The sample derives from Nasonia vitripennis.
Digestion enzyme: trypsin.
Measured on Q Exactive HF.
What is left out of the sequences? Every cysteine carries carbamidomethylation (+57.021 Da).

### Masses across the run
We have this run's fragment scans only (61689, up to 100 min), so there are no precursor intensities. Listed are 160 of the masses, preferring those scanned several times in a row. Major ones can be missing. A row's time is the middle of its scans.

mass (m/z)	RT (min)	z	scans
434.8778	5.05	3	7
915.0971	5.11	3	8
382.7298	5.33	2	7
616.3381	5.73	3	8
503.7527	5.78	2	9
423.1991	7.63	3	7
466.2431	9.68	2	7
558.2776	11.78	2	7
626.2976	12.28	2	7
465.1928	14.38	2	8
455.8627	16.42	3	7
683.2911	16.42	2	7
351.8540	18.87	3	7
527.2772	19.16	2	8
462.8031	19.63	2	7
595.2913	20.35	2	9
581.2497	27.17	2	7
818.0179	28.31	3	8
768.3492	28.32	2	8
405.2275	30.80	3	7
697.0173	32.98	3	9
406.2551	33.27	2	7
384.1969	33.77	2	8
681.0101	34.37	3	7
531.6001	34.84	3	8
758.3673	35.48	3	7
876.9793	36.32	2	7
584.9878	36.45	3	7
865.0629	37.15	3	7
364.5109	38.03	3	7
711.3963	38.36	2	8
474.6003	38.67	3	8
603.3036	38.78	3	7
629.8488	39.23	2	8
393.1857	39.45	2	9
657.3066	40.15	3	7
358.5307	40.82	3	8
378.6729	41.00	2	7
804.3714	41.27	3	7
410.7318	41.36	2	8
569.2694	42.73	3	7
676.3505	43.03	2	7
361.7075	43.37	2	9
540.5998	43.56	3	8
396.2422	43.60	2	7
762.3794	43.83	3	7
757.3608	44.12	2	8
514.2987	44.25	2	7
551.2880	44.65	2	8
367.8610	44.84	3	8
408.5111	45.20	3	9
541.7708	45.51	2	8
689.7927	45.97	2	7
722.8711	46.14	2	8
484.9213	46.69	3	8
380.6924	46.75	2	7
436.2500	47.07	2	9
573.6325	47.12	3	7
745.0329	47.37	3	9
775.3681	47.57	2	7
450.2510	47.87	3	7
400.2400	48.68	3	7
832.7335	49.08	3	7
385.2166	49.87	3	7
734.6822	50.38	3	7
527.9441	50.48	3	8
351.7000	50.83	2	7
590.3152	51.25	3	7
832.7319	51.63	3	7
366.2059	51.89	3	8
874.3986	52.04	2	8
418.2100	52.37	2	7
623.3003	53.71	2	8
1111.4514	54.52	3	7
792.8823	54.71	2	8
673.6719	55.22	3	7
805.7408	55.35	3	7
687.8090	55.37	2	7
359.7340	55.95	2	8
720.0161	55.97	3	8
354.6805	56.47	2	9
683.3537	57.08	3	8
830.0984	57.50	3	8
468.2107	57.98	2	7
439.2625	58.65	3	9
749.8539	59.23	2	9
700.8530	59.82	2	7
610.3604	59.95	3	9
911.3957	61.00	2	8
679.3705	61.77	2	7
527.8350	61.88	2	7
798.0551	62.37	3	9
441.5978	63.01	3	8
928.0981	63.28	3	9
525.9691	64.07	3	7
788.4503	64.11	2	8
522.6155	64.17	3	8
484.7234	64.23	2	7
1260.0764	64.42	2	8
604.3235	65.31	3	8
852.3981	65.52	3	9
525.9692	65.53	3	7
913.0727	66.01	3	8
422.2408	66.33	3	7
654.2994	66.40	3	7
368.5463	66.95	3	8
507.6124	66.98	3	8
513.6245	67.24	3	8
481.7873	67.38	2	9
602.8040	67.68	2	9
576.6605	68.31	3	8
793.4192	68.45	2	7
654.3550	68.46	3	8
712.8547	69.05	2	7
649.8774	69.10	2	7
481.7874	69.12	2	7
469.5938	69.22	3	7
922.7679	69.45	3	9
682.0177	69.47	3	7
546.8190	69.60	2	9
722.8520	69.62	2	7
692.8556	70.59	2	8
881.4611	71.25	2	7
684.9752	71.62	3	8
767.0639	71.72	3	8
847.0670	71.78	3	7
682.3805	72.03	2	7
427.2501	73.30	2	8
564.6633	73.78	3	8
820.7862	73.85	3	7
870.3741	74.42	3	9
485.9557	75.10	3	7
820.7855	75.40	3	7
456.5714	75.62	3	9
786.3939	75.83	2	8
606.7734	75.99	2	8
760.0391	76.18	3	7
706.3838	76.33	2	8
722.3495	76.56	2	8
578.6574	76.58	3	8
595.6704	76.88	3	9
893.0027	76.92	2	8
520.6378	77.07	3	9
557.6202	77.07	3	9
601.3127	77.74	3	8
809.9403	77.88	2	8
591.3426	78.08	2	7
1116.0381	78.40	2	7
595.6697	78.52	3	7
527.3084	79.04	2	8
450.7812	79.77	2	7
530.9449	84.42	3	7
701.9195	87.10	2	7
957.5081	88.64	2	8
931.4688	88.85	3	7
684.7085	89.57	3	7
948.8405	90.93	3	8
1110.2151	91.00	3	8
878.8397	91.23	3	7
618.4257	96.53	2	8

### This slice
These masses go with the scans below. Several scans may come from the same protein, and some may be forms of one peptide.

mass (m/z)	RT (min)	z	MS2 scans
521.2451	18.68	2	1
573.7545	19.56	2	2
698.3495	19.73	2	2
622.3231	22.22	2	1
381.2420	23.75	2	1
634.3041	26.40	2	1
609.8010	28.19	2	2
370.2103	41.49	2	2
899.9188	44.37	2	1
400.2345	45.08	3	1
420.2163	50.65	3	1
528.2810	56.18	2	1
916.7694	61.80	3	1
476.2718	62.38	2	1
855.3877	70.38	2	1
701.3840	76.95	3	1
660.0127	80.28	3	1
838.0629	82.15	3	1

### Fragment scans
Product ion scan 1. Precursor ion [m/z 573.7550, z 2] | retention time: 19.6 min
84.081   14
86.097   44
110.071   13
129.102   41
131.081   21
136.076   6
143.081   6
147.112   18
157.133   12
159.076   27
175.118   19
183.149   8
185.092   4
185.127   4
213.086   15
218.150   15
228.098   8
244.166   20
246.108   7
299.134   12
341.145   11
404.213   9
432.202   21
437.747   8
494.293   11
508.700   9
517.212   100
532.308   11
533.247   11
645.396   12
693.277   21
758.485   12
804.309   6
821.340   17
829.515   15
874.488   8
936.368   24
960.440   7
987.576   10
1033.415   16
Identified fragments: {"175.118": "y1 +R", "432.202": "y3 +PC", "533.247": "y4 +T", "693.277": "y5 +C", "821.340": "y6 +Q", "936.368": "y7 +D", "1033.415": "y8 +P", "517.212": "y8^2", "804.309": "y6-NH3", "508.700": "y8-NH3^2", "183.149": "a2", "185.092": "int PD-CO", "213.086": "int PD", "341.145": "int PDQ", "86.097": "immonium L/I"}
Match: IPDQCTPCR
Match confidence: 0.99
Alternative assignments: none found
From: Apolipophorins (A0A7M7T6M4)
Further peaks fit a co-eluting peptide: SASAALIKGEAK, charge 2, m/z 573.33; its peaks: y1 147.112, b2 159.076, y2 218.150, b3 246.108, y4 404.213, y5 532.308, y8 829.515, y10 987.576

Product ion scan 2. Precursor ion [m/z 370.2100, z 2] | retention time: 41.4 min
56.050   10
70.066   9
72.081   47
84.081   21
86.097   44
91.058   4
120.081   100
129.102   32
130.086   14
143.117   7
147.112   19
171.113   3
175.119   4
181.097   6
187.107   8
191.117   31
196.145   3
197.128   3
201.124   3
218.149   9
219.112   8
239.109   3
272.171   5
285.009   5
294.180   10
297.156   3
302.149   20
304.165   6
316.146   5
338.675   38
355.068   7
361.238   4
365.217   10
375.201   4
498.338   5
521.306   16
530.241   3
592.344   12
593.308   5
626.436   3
Identified fragments: {"147.112": "y1 +K", "218.149": "y2 +A", "365.217": "y3 +F", "521.306": "y5 +GV", "592.344": "y6 +A", "219.112": "b2 +FA", "375.201": "b4 +GV", "593.308": "b6 +FA", "129.102": "y1-H2O", "130.086": "y1-NH3", "201.124": "y2-NH3", "191.117": "a2", "304.165": "int GVF", "72.081": "immonium V", "84.081": "immonium K-NH3", "120.081": "immonium F"}
Match: FAGVFAK
Match confidence: 0.99
Alternative assignments: none found
From: Apolipophorins (A0A7M7T6M4)

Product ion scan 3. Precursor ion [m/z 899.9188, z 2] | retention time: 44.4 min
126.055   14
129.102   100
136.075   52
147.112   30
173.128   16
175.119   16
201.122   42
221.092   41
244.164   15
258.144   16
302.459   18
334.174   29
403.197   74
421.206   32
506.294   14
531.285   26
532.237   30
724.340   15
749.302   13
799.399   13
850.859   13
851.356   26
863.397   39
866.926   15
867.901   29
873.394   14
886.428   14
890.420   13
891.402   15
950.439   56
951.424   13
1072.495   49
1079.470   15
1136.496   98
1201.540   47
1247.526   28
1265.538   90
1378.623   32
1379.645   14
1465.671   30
Identified fragments: {"147.112": "y1 +K", "531.285": "y5", "863.397": "y8 +GQM(+15.99)", "950.439": "y9 +S", "1079.470": "y10 +E", "1136.496": "y11 +G", "1265.538": "y12 +E", "1378.623": "y13 +I", "221.092": "b2 +YG", "334.174": "b3 +L", "421.206": "b4 +S", "129.102": "y1-H2O", "799.399": "y8-CH4SO", "1072.495": "y11-CH4SO", "1201.540": "y12-CH4SO", "1247.526": "y12-H2O", "403.197": "b4-H2O", "891.402": "precursor-NH3^2", "173.128": "int LS-CO", "201.122": "int LS", "258.144": "int GLS", "136.075": "immonium Y"}
Match: YGLSIEGESGQM(+15.99)NGNVK
Match confidence: 0.99
Alternative assignments: none found
From: Apolipophorins (A0A7M7T6M4)

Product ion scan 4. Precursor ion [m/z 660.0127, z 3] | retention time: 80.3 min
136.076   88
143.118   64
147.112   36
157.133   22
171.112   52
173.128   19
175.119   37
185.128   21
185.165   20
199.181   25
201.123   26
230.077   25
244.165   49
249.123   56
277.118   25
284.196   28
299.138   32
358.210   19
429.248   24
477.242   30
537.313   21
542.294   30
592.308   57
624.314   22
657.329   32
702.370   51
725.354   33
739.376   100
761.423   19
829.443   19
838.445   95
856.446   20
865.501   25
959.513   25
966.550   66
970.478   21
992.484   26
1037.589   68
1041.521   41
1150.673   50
Identified fragments: {"147.112": "y1 +K", "244.165": "y2 +P", "358.210": "y3 +N", "429.248": "y4 +A", "592.308": "y5 +Y", "739.376": "y6 +F", "838.445": "y7 +V", "856.446": "b8", "970.478": "b9 +N", "1041.521": "b10 +A", "725.354": "b7-H2O", "143.118": "int AV-CO", "171.112": "int AV", "136.076": "immonium Y"}
Match: DGVDIKDINAVVFYANPK
Match confidence: 0.99
Alternative assignments: none found
From: Apolipophorins (A0A7M7T6M4)

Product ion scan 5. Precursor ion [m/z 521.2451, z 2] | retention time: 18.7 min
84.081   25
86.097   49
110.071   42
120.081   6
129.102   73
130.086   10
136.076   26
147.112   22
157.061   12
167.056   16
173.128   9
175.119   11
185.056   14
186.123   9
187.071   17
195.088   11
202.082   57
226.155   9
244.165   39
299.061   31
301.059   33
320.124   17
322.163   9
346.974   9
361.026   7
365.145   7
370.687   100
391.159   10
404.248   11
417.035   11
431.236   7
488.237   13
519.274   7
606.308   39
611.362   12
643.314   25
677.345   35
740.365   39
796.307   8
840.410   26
Identified fragments: {"147.112": "y1 +K", "404.248": "y4 +GSI", "519.274": "y5 +D", "606.308": "y6 +S", "677.345": "y7 +A", "840.410": "y8 +Y", "202.082": "b2 +SN", "365.145": "b3 +Y", "129.102": "y1-H2O", "130.086": "y1-NH3", "185.056": "b2-NH3", "84.081": "immonium K-NH3", "86.097": "immonium L/I", "136.076": "immonium Y"}
Match: SNYASDGSIK
Match confidence: 0.99
Alternative assignments: none found
From: Apolipophorins (A0A7M7T6M4)

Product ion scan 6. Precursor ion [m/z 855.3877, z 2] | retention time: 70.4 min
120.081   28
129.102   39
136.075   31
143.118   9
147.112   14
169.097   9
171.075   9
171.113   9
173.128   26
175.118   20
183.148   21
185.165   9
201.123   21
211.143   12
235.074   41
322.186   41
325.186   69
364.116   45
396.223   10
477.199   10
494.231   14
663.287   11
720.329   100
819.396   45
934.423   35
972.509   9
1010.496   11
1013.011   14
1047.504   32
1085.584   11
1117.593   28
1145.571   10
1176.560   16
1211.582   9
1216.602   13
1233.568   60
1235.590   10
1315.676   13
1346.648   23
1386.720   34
Identified fragments: {"175.118": "y1 +R", "322.186": "y2 +F", "494.231": "y4 +GD", "720.329": "y6 +PE", "819.396": "y7 +V", "934.423": "y8 +D", "1047.504": "y9 +L", "1233.568": "y11 +GE", "1346.648": "y12 +L", "235.074": "b2 +M(+15.99)S", "364.116": "b3 +E", "477.199": "b4 +L", "171.075": "b2-CH4SO", "143.118": "int LG-CO", "171.113": "int LG", "120.081": "immonium F"}
Match: M(+15.99)SELGELDVPEGDFR
Match confidence: 0.99
Alternative assignments: none found
From: Apolipophorins (A0A7M7T6M4)

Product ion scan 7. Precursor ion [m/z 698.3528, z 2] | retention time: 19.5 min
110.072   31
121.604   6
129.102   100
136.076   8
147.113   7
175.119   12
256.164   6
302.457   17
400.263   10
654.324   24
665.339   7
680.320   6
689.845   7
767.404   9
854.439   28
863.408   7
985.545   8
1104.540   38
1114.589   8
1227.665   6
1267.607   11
Identified fragments: {"175.119": "y1 +R", "654.324": "y6", "767.404": "y7 +I", "854.439": "y8 +S", "1104.540": "y10 +SY", "1267.607": "y11 +Y", "689.845": "precursor-NH3^2", "110.072": "immonium H", "136.076": "immonium Y"}
Match: KYSYSITGSHPR
Match confidence: 0.98
Alternative assignments: none found
From: Apolipophorins (A0A7M7T6M4)

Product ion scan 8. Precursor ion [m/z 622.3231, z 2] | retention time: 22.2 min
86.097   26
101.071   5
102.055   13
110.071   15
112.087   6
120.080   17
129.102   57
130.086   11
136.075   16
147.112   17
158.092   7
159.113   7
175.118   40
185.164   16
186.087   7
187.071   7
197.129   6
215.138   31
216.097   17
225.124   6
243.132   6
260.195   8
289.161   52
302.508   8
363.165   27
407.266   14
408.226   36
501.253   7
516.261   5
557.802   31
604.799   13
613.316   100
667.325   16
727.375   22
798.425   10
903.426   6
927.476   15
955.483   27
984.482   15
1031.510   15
Identified fragments: {"175.118": "y1 +R", "289.161": "y2 +N", "408.226": "y7^2", "501.253": "y9^2 +GE", "557.802": "y10^2 +L", "243.132": "b2 +EL", "955.483": "b9", "158.092": "y1-NH3", "727.375": "y6-NH3", "798.425": "y7-NH3", "927.476": "y8-NH3", "984.482": "y9-NH3", "225.124": "b2-H2O", "102.055": "a1", "215.138": "a2", "613.316": "precursor-H2O^2", "187.071": "int GE", "86.097": "immonium L/I", "112.087": "immonium R-NH3"}
Match: ELGEAGLRENR
Match confidence: 0.99
Alternative assignments: none found
From: Apolipophorins (A0A7M7T6M4)

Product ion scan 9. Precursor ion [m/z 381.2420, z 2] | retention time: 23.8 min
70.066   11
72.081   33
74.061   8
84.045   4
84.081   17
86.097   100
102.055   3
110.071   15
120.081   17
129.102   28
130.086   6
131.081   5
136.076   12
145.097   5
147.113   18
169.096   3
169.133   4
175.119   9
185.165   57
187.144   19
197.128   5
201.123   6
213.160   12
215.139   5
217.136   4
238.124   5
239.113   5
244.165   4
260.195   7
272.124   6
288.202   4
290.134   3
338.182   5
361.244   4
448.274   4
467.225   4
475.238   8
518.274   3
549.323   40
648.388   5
Identified fragments: {"147.113": "y1 +K", "260.195": "y2 +L", "361.244": "y3 +T", "448.274": "y4 +S", "549.323": "y5 +T", "648.388": "y6 +V", "213.160": "b2 +LV", "129.102": "y1-H2O", "130.086": "y1-NH3", "185.165": "a2", "187.144": "int TL-CO", "197.128": "int TL-H2O", "201.123": "int VT", "215.139": "int TL", "272.124": "int TST-H2O", "290.134": "int TST", "72.081": "immonium V", "74.061": "immonium T", "84.081": "immonium K-NH3", "86.097": "immonium L/I"}
Match: LVTSTLK
Match confidence: 0.99
Alternative assignments: none found
From: Apolipophorins (A0A7M7T6M4)

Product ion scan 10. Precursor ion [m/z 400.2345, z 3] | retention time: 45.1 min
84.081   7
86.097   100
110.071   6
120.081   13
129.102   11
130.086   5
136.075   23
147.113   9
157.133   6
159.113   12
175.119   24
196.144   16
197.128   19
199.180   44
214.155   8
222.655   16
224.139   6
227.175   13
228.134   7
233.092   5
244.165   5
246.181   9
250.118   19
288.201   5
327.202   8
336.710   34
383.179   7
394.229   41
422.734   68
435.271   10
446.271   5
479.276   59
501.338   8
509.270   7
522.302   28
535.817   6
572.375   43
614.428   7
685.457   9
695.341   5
Identified fragments: {"175.119": "y1 +R", "222.655": "y3^2 +LR", "336.710": "y5^2 +VE", "422.734": "y7^2 +GD", "479.276": "y8^2 +L", "535.817": "y9^2 +L", "224.139": "b2-H2O", "509.270": "b5-H2O", "214.155": "a2", "199.180": "int LL-CO", "227.175": "int LL", "86.097": "immonium L/I"}
Match: QLLGDVELRR
Match confidence: 0.99
Alternative assignments: none found
From: Apolipophorins (A0A7M7T6M4)

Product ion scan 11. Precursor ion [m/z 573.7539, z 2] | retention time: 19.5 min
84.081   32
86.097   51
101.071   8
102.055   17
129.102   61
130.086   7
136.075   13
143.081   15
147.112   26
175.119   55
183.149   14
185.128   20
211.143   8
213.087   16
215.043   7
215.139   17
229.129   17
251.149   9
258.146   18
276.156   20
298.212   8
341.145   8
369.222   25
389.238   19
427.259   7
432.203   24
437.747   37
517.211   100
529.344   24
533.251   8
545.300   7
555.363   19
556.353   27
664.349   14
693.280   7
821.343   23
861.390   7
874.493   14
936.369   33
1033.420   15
The same precursor as scan 1 and at about the same time. The peaks in common include scan 1's y1, y3, y4, y5, y6, y7, y8 and y8^2.
Identified fragments: {"175.119": "y1 +R", "432.203": "y3 +PC", "533.251": "y4 +T", "693.280": "y5 +C", "821.343": "y6 +Q", "936.369": "y7 +D", "1033.420": "y8 +P", "517.211": "y8^2", "211.143": "b2 +IP", "183.149": "a2", "341.145": "int PDQ", "86.097": "immonium L/I", "101.071": "immonium Q"}
Match: IPDQCTPCR
Match confidence: 0.99
Alternative assignments: none found
From: Apolipophorins (A0A7M7T6M4)

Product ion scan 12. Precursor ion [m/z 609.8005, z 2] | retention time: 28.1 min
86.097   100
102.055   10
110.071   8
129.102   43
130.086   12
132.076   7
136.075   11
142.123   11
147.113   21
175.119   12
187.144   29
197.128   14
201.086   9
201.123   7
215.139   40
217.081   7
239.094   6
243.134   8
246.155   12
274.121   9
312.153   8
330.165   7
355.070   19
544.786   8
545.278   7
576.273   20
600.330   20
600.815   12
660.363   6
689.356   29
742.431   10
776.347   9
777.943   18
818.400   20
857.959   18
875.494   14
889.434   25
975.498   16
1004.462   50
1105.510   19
Identified fragments: {"175.119": "y1 +R", "246.155": "y2 +A", "576.273": "y5 +NSE", "689.356": "y6 +L", "818.400": "y7 +E", "889.434": "y8 +A", "1004.462": "y9 +D", "1105.510": "y10 +T", "215.139": "b2 +IT", "330.165": "b3 +D", "197.128": "b2-H2O", "312.153": "b3-H2O", "187.144": "a2", "201.086": "int AE", "217.081": "int TD", "243.134": "int EL", "86.097": "immonium L/I", "102.055": "immonium E"}
Match: ITDAELNSEAR
Match confidence: 0.99
Alternative assignments: none found
From: Apolipophorins (A0A7M7T6M4)

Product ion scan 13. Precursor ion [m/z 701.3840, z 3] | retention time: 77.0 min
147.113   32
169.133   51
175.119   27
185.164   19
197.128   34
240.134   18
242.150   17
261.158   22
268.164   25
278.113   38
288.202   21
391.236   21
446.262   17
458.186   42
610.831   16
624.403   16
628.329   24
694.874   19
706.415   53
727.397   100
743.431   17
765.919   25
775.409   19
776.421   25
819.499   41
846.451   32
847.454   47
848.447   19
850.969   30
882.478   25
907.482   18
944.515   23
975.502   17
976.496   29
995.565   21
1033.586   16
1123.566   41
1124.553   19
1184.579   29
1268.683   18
Identified fragments: {"147.113": "y1 +K", "446.262": "y4 +VEA", "706.415": "y6 +FI", "819.499": "y7 +I", "1033.586": "y9 +DV", "628.329": "b6", "727.397": "b7 +V", "1184.579": "b12", "268.164": "int AVP", "458.186": "int PSSAD"}
Match: KLEGEAVPSSADVIFIVEAK
Match confidence: 0.90
Alternative assignments: none found
From: Apolipophorins (A0A7M7T6M4)

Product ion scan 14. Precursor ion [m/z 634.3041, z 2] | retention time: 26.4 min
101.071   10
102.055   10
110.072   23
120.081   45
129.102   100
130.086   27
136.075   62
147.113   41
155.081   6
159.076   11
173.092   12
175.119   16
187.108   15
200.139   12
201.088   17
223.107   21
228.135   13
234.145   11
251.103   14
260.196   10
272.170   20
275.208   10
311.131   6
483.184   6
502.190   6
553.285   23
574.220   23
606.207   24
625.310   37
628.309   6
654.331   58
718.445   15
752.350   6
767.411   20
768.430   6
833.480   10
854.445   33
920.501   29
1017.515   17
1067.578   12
Compared with scan 7, the neutral mass is about 128.10 Da lighter. Recurring here: that scan's y1, y6, y7 and y8.
Identified fragments: {"175.119": "y1 +R", "272.170": "y2 +P", "553.285": "y5 +GSH", "654.331": "y6 +T", "767.411": "y7 +I", "854.445": "y8 +S", "1017.515": "y9 +Y", "251.103": "b2 +YS", "483.184": "b4-H2O", "223.107": "a2", "625.310": "precursor-H2O^2", "159.076": "int TG", "110.072": "immonium H", "136.075": "immonium Y"}
Match: YSYSITGSHPR
Match confidence: 0.99
Alternative assignments: none found
From: Apolipophorins (A0A7M7T6M4)

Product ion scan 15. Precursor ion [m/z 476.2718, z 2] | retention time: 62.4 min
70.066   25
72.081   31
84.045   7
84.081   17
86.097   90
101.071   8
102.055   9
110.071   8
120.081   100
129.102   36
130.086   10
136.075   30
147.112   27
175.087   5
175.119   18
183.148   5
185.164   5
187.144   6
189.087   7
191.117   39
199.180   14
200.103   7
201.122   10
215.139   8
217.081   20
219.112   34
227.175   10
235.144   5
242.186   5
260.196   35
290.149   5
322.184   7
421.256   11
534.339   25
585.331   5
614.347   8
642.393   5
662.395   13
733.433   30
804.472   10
Identified fragments: {"175.119": "y1 +R", "322.184": "y2 +F", "421.256": "y3 +V", "534.339": "y4 +L", "662.395": "y5 +Q", "733.433": "y6 +A", "804.472": "y7 +A", "219.112": "b2 +FA", "290.149": "b3 +A", "191.117": "a2", "200.103": "int AQ", "72.081": "immonium V", "84.045": "immonium Q-NH3", "86.097": "immonium L/I", "101.071": "immonium Q", "120.081": "immonium F"}
Match: FAAQLVFR
Match confidence: 0.90
Alternative assignments: none found
From: Apolipophorins (A0A7M7T6M4)

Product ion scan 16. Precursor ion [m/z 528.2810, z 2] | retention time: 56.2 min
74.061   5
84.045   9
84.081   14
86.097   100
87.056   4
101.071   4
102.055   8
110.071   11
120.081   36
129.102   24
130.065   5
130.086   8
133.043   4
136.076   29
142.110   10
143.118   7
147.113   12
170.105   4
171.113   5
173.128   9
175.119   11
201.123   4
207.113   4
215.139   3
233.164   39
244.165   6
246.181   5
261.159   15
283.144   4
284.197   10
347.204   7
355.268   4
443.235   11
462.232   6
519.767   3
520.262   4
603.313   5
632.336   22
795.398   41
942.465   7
Identified fragments: {"175.119": "y1 +R", "347.204": "y3 +AT", "462.232": "y4 +D", "632.336": "y6 +GL", "795.398": "y7 +Y", "942.465": "y8 +F", "261.159": "b2 +IF", "233.164": "a2", "519.767": "precursor-NH3^2", "143.118": "int GL-CO", "171.113": "int GL", "74.061": "immonium T", "86.097": "immonium L/I", "120.081": "immonium F", "136.076": "immonium Y"}
Match: IFYGLDATR
Match confidence: 0.99
Alternative assignments: none found
From: Apolipophorins (A0A7M7T6M4)

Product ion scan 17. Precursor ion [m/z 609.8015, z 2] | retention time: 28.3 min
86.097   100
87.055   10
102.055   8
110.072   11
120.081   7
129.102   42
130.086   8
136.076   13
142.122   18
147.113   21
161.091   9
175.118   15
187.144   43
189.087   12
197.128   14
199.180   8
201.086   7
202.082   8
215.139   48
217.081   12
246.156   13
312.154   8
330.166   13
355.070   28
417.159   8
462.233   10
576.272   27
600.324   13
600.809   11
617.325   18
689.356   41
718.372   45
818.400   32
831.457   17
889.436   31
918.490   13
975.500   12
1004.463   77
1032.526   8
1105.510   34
The same precursor as scan 12 and at about the same time. Shared peaks include that scan's y1, y2, y5, y6, y7, y8, y9 and y10.
Identified fragments: {"175.118": "y1 +R", "246.156": "y2 +A", "462.233": "y4 +SE", "576.272": "y5 +N", "689.356": "y6 +L", "818.400": "y7 +E", "889.436": "y8 +A", "1004.463": "y9 +D", "1105.510": "y10 +T", "215.139": "b2 +IT", "330.166": "b3 +D", "197.128": "b2-H2O", "312.154": "b3-H2O", "187.144": "a2", "189.087": "int TD-CO", "201.086": "int AE", "202.082": "int NS", "217.081": "int TD", "417.159": "int TDAE", "86.097": "immonium L/I", "87.055": "immonium N", "102.055": "immonium E"}
Match: ITDAELNSEAR
Match confidence: 0.99
Alternative assignments: none found
From: Apolipophorins (A0A7M7T6M4)

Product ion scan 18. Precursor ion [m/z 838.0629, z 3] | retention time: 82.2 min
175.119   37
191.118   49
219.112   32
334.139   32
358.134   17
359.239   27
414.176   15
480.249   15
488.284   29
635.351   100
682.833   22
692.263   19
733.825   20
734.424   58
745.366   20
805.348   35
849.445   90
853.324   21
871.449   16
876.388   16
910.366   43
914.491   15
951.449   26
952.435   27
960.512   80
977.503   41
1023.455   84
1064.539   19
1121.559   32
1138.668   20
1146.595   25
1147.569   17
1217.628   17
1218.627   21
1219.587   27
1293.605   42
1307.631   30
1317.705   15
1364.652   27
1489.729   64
Identified fragments: {"175.119": "y1 +R", "359.239": "y3 +AI", "488.284": "y4 +E", "635.351": "y5 +F", "734.424": "y6 +V", "849.445": "y7 +D", "977.503": "y8 +Q", "1064.539": "y9 +S", "1121.559": "y10 +G", "1293.605": "y12 +GD", "1489.729": "y14 +PV", "745.366": "y14^2", "219.112": "b2 +FA", "334.139": "b3 +D", "910.366": "b7", "1023.455": "b8 +I", "1219.587": "b10 +PV", "480.249": "y8-H2O^2", "191.118": "a2", "414.176": "int FEH"}
Match: FADYFEHIPVGDGSQDVFEAIR
Match confidence: 0.99
Alternative assignments: none found
From: Apolipophorins (A0A7M7T6M4)

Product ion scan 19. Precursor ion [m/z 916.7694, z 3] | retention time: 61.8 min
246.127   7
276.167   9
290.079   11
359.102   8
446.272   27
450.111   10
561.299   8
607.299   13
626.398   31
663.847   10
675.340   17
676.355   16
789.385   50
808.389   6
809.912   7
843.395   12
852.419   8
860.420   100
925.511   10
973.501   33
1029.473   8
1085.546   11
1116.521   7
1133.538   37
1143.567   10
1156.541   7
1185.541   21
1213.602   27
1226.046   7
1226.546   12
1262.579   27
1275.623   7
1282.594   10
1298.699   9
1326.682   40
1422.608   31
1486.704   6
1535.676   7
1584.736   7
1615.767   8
Identified fragments: {"276.167": "y2 +TR", "446.272": "y4 +GL", "561.299": "y5 +D", "675.340": "y6 +N", "789.385": "y7 +N", "860.420": "y8 +A", "973.501": "y9 +I", "1133.538": "y10 +C", "1262.579": "y11 +E", "1422.608": "y12 +C", "1535.676": "y13 +L", "1226.046": "y21^2", "1282.594": "y22^2 +L", "626.398": "b6", "925.511": "b9 +PSD", "1085.546": "b10 +C", "1213.602": "b11 +Q", "607.299": "b11^2", "1326.682": "b12 +L", "663.847": "b12^2", "1486.704": "b13 +C", "1615.767": "b14 +E", "808.389": "b14^2", "843.395": "y8-NH3", "1116.521": "y10-NH3", "290.079": "int CE", "450.111": "int CEC", "1226.546": "y21^2 iso1"}
Match: LALTARPSDCQLCECIANNDGLTR
Match confidence: 0.99
Alternative assignments: none found
From: Apolipophorins (A0A7M7T6M4)

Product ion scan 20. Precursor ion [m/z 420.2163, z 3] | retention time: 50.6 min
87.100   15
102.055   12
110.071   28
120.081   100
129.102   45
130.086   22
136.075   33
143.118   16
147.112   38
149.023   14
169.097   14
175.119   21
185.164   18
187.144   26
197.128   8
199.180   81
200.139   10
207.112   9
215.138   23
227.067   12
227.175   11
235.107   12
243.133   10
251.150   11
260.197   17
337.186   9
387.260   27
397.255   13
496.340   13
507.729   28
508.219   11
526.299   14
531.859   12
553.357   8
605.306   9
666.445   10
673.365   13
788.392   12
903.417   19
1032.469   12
Identified fragments: {"147.112": "y1 +K", "260.197": "y2 +L", "397.255": "y3 +H", "526.299": "y4 +E", "673.365": "y5 +F", "337.186": "y5^2", "788.392": "y6 +D", "903.417": "y7 +D", "1032.469": "y8 +E", "227.175": "b2 +LI", "129.102": "y1-H2O", "130.086": "y1-NH3", "507.729": "y8-H2O^2", "508.219": "y8-NH3^2", "199.180": "a2", "215.138": "int IE-CO", "243.133": "int IE", "251.150": "int HL", "102.055": "immonium E", "110.071": "immonium H", "120.081": "immonium F"}
Match: LIEDDFEHLK
Match confidence: 0.99
Alternative assignments: none found
From: Apolipophorins (A0A7M7T6M4)

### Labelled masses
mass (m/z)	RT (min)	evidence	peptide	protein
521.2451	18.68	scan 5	SNYASDGSIK	Apolipophorins (A0A7M7T6M4)
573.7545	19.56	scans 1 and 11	IPDQCTPCR	Apolipophorins (A0A7M7T6M4)
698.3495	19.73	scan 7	KYSYSITGSHPR	Apolipophorins (A0A7M7T6M4)
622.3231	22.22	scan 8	ELGEAGLRENR	Apolipophorins (A0A7M7T6M4)
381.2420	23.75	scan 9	LVTSTLK	Apolipophorins (A0A7M7T6M4)
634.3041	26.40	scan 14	YSYSITGSHPR	Apolipophorins (A0A7M7T6M4)
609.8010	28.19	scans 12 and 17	ITDAELNSEAR	Apolipophorins (A0A7M7T6M4)
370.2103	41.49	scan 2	FAGVFAK	Apolipophorins (A0A7M7T6M4)
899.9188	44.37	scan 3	YGLSIEGESGQM(+15.99)NGNVK	Apolipophorins (A0A7M7T6M4)
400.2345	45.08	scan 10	QLLGDVELRR	Apolipophorins (A0A7M7T6M4)
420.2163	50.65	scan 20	LIEDDFEHLK	Apolipophorins (A0A7M7T6M4)
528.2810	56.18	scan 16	IFYGLDATR	Apolipophorins (A0A7M7T6M4)
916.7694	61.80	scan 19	LALTARPSDCQLCECIANNDGLTR	Apolipophorins (A0A7M7T6M4)
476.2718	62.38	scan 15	FAAQLVFR	Apolipophorins (A0A7M7T6M4)
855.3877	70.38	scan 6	M(+15.99)SELGELDVPEGDFR	Apolipophorins (A0A7M7T6M4)
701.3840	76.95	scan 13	KLEGEAVPSSADVIFIVEAK	Apolipophorins (A0A7M7T6M4)
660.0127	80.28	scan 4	DGVDIKDINAVVFYANPK	Apolipophorins (A0A7M7T6M4)
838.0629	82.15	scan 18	FADYFEHIPVGDGSQDVFEAIR	Apolipophorins (A0A7M7T6M4)

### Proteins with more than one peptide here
- Scans 1, 2, 3, 4, 5, 6, 7, 8, 9, 10, 11, 12, 13, 14, 15, 16, 17, 18, 19 and 20: 18 peptides of Apolipophorins (A0A7M7T6M4). These scans cover residues 2407-2423, 2527-2544, 2623-2632, 2988-2998, 3092-3103, 3258-3264, 3330-3339, 3973-4016, 4038-4048, 4080-4109, 4172-4180, 4189-4198, 4243-4249 and 4251-4274 of its 4318 residues.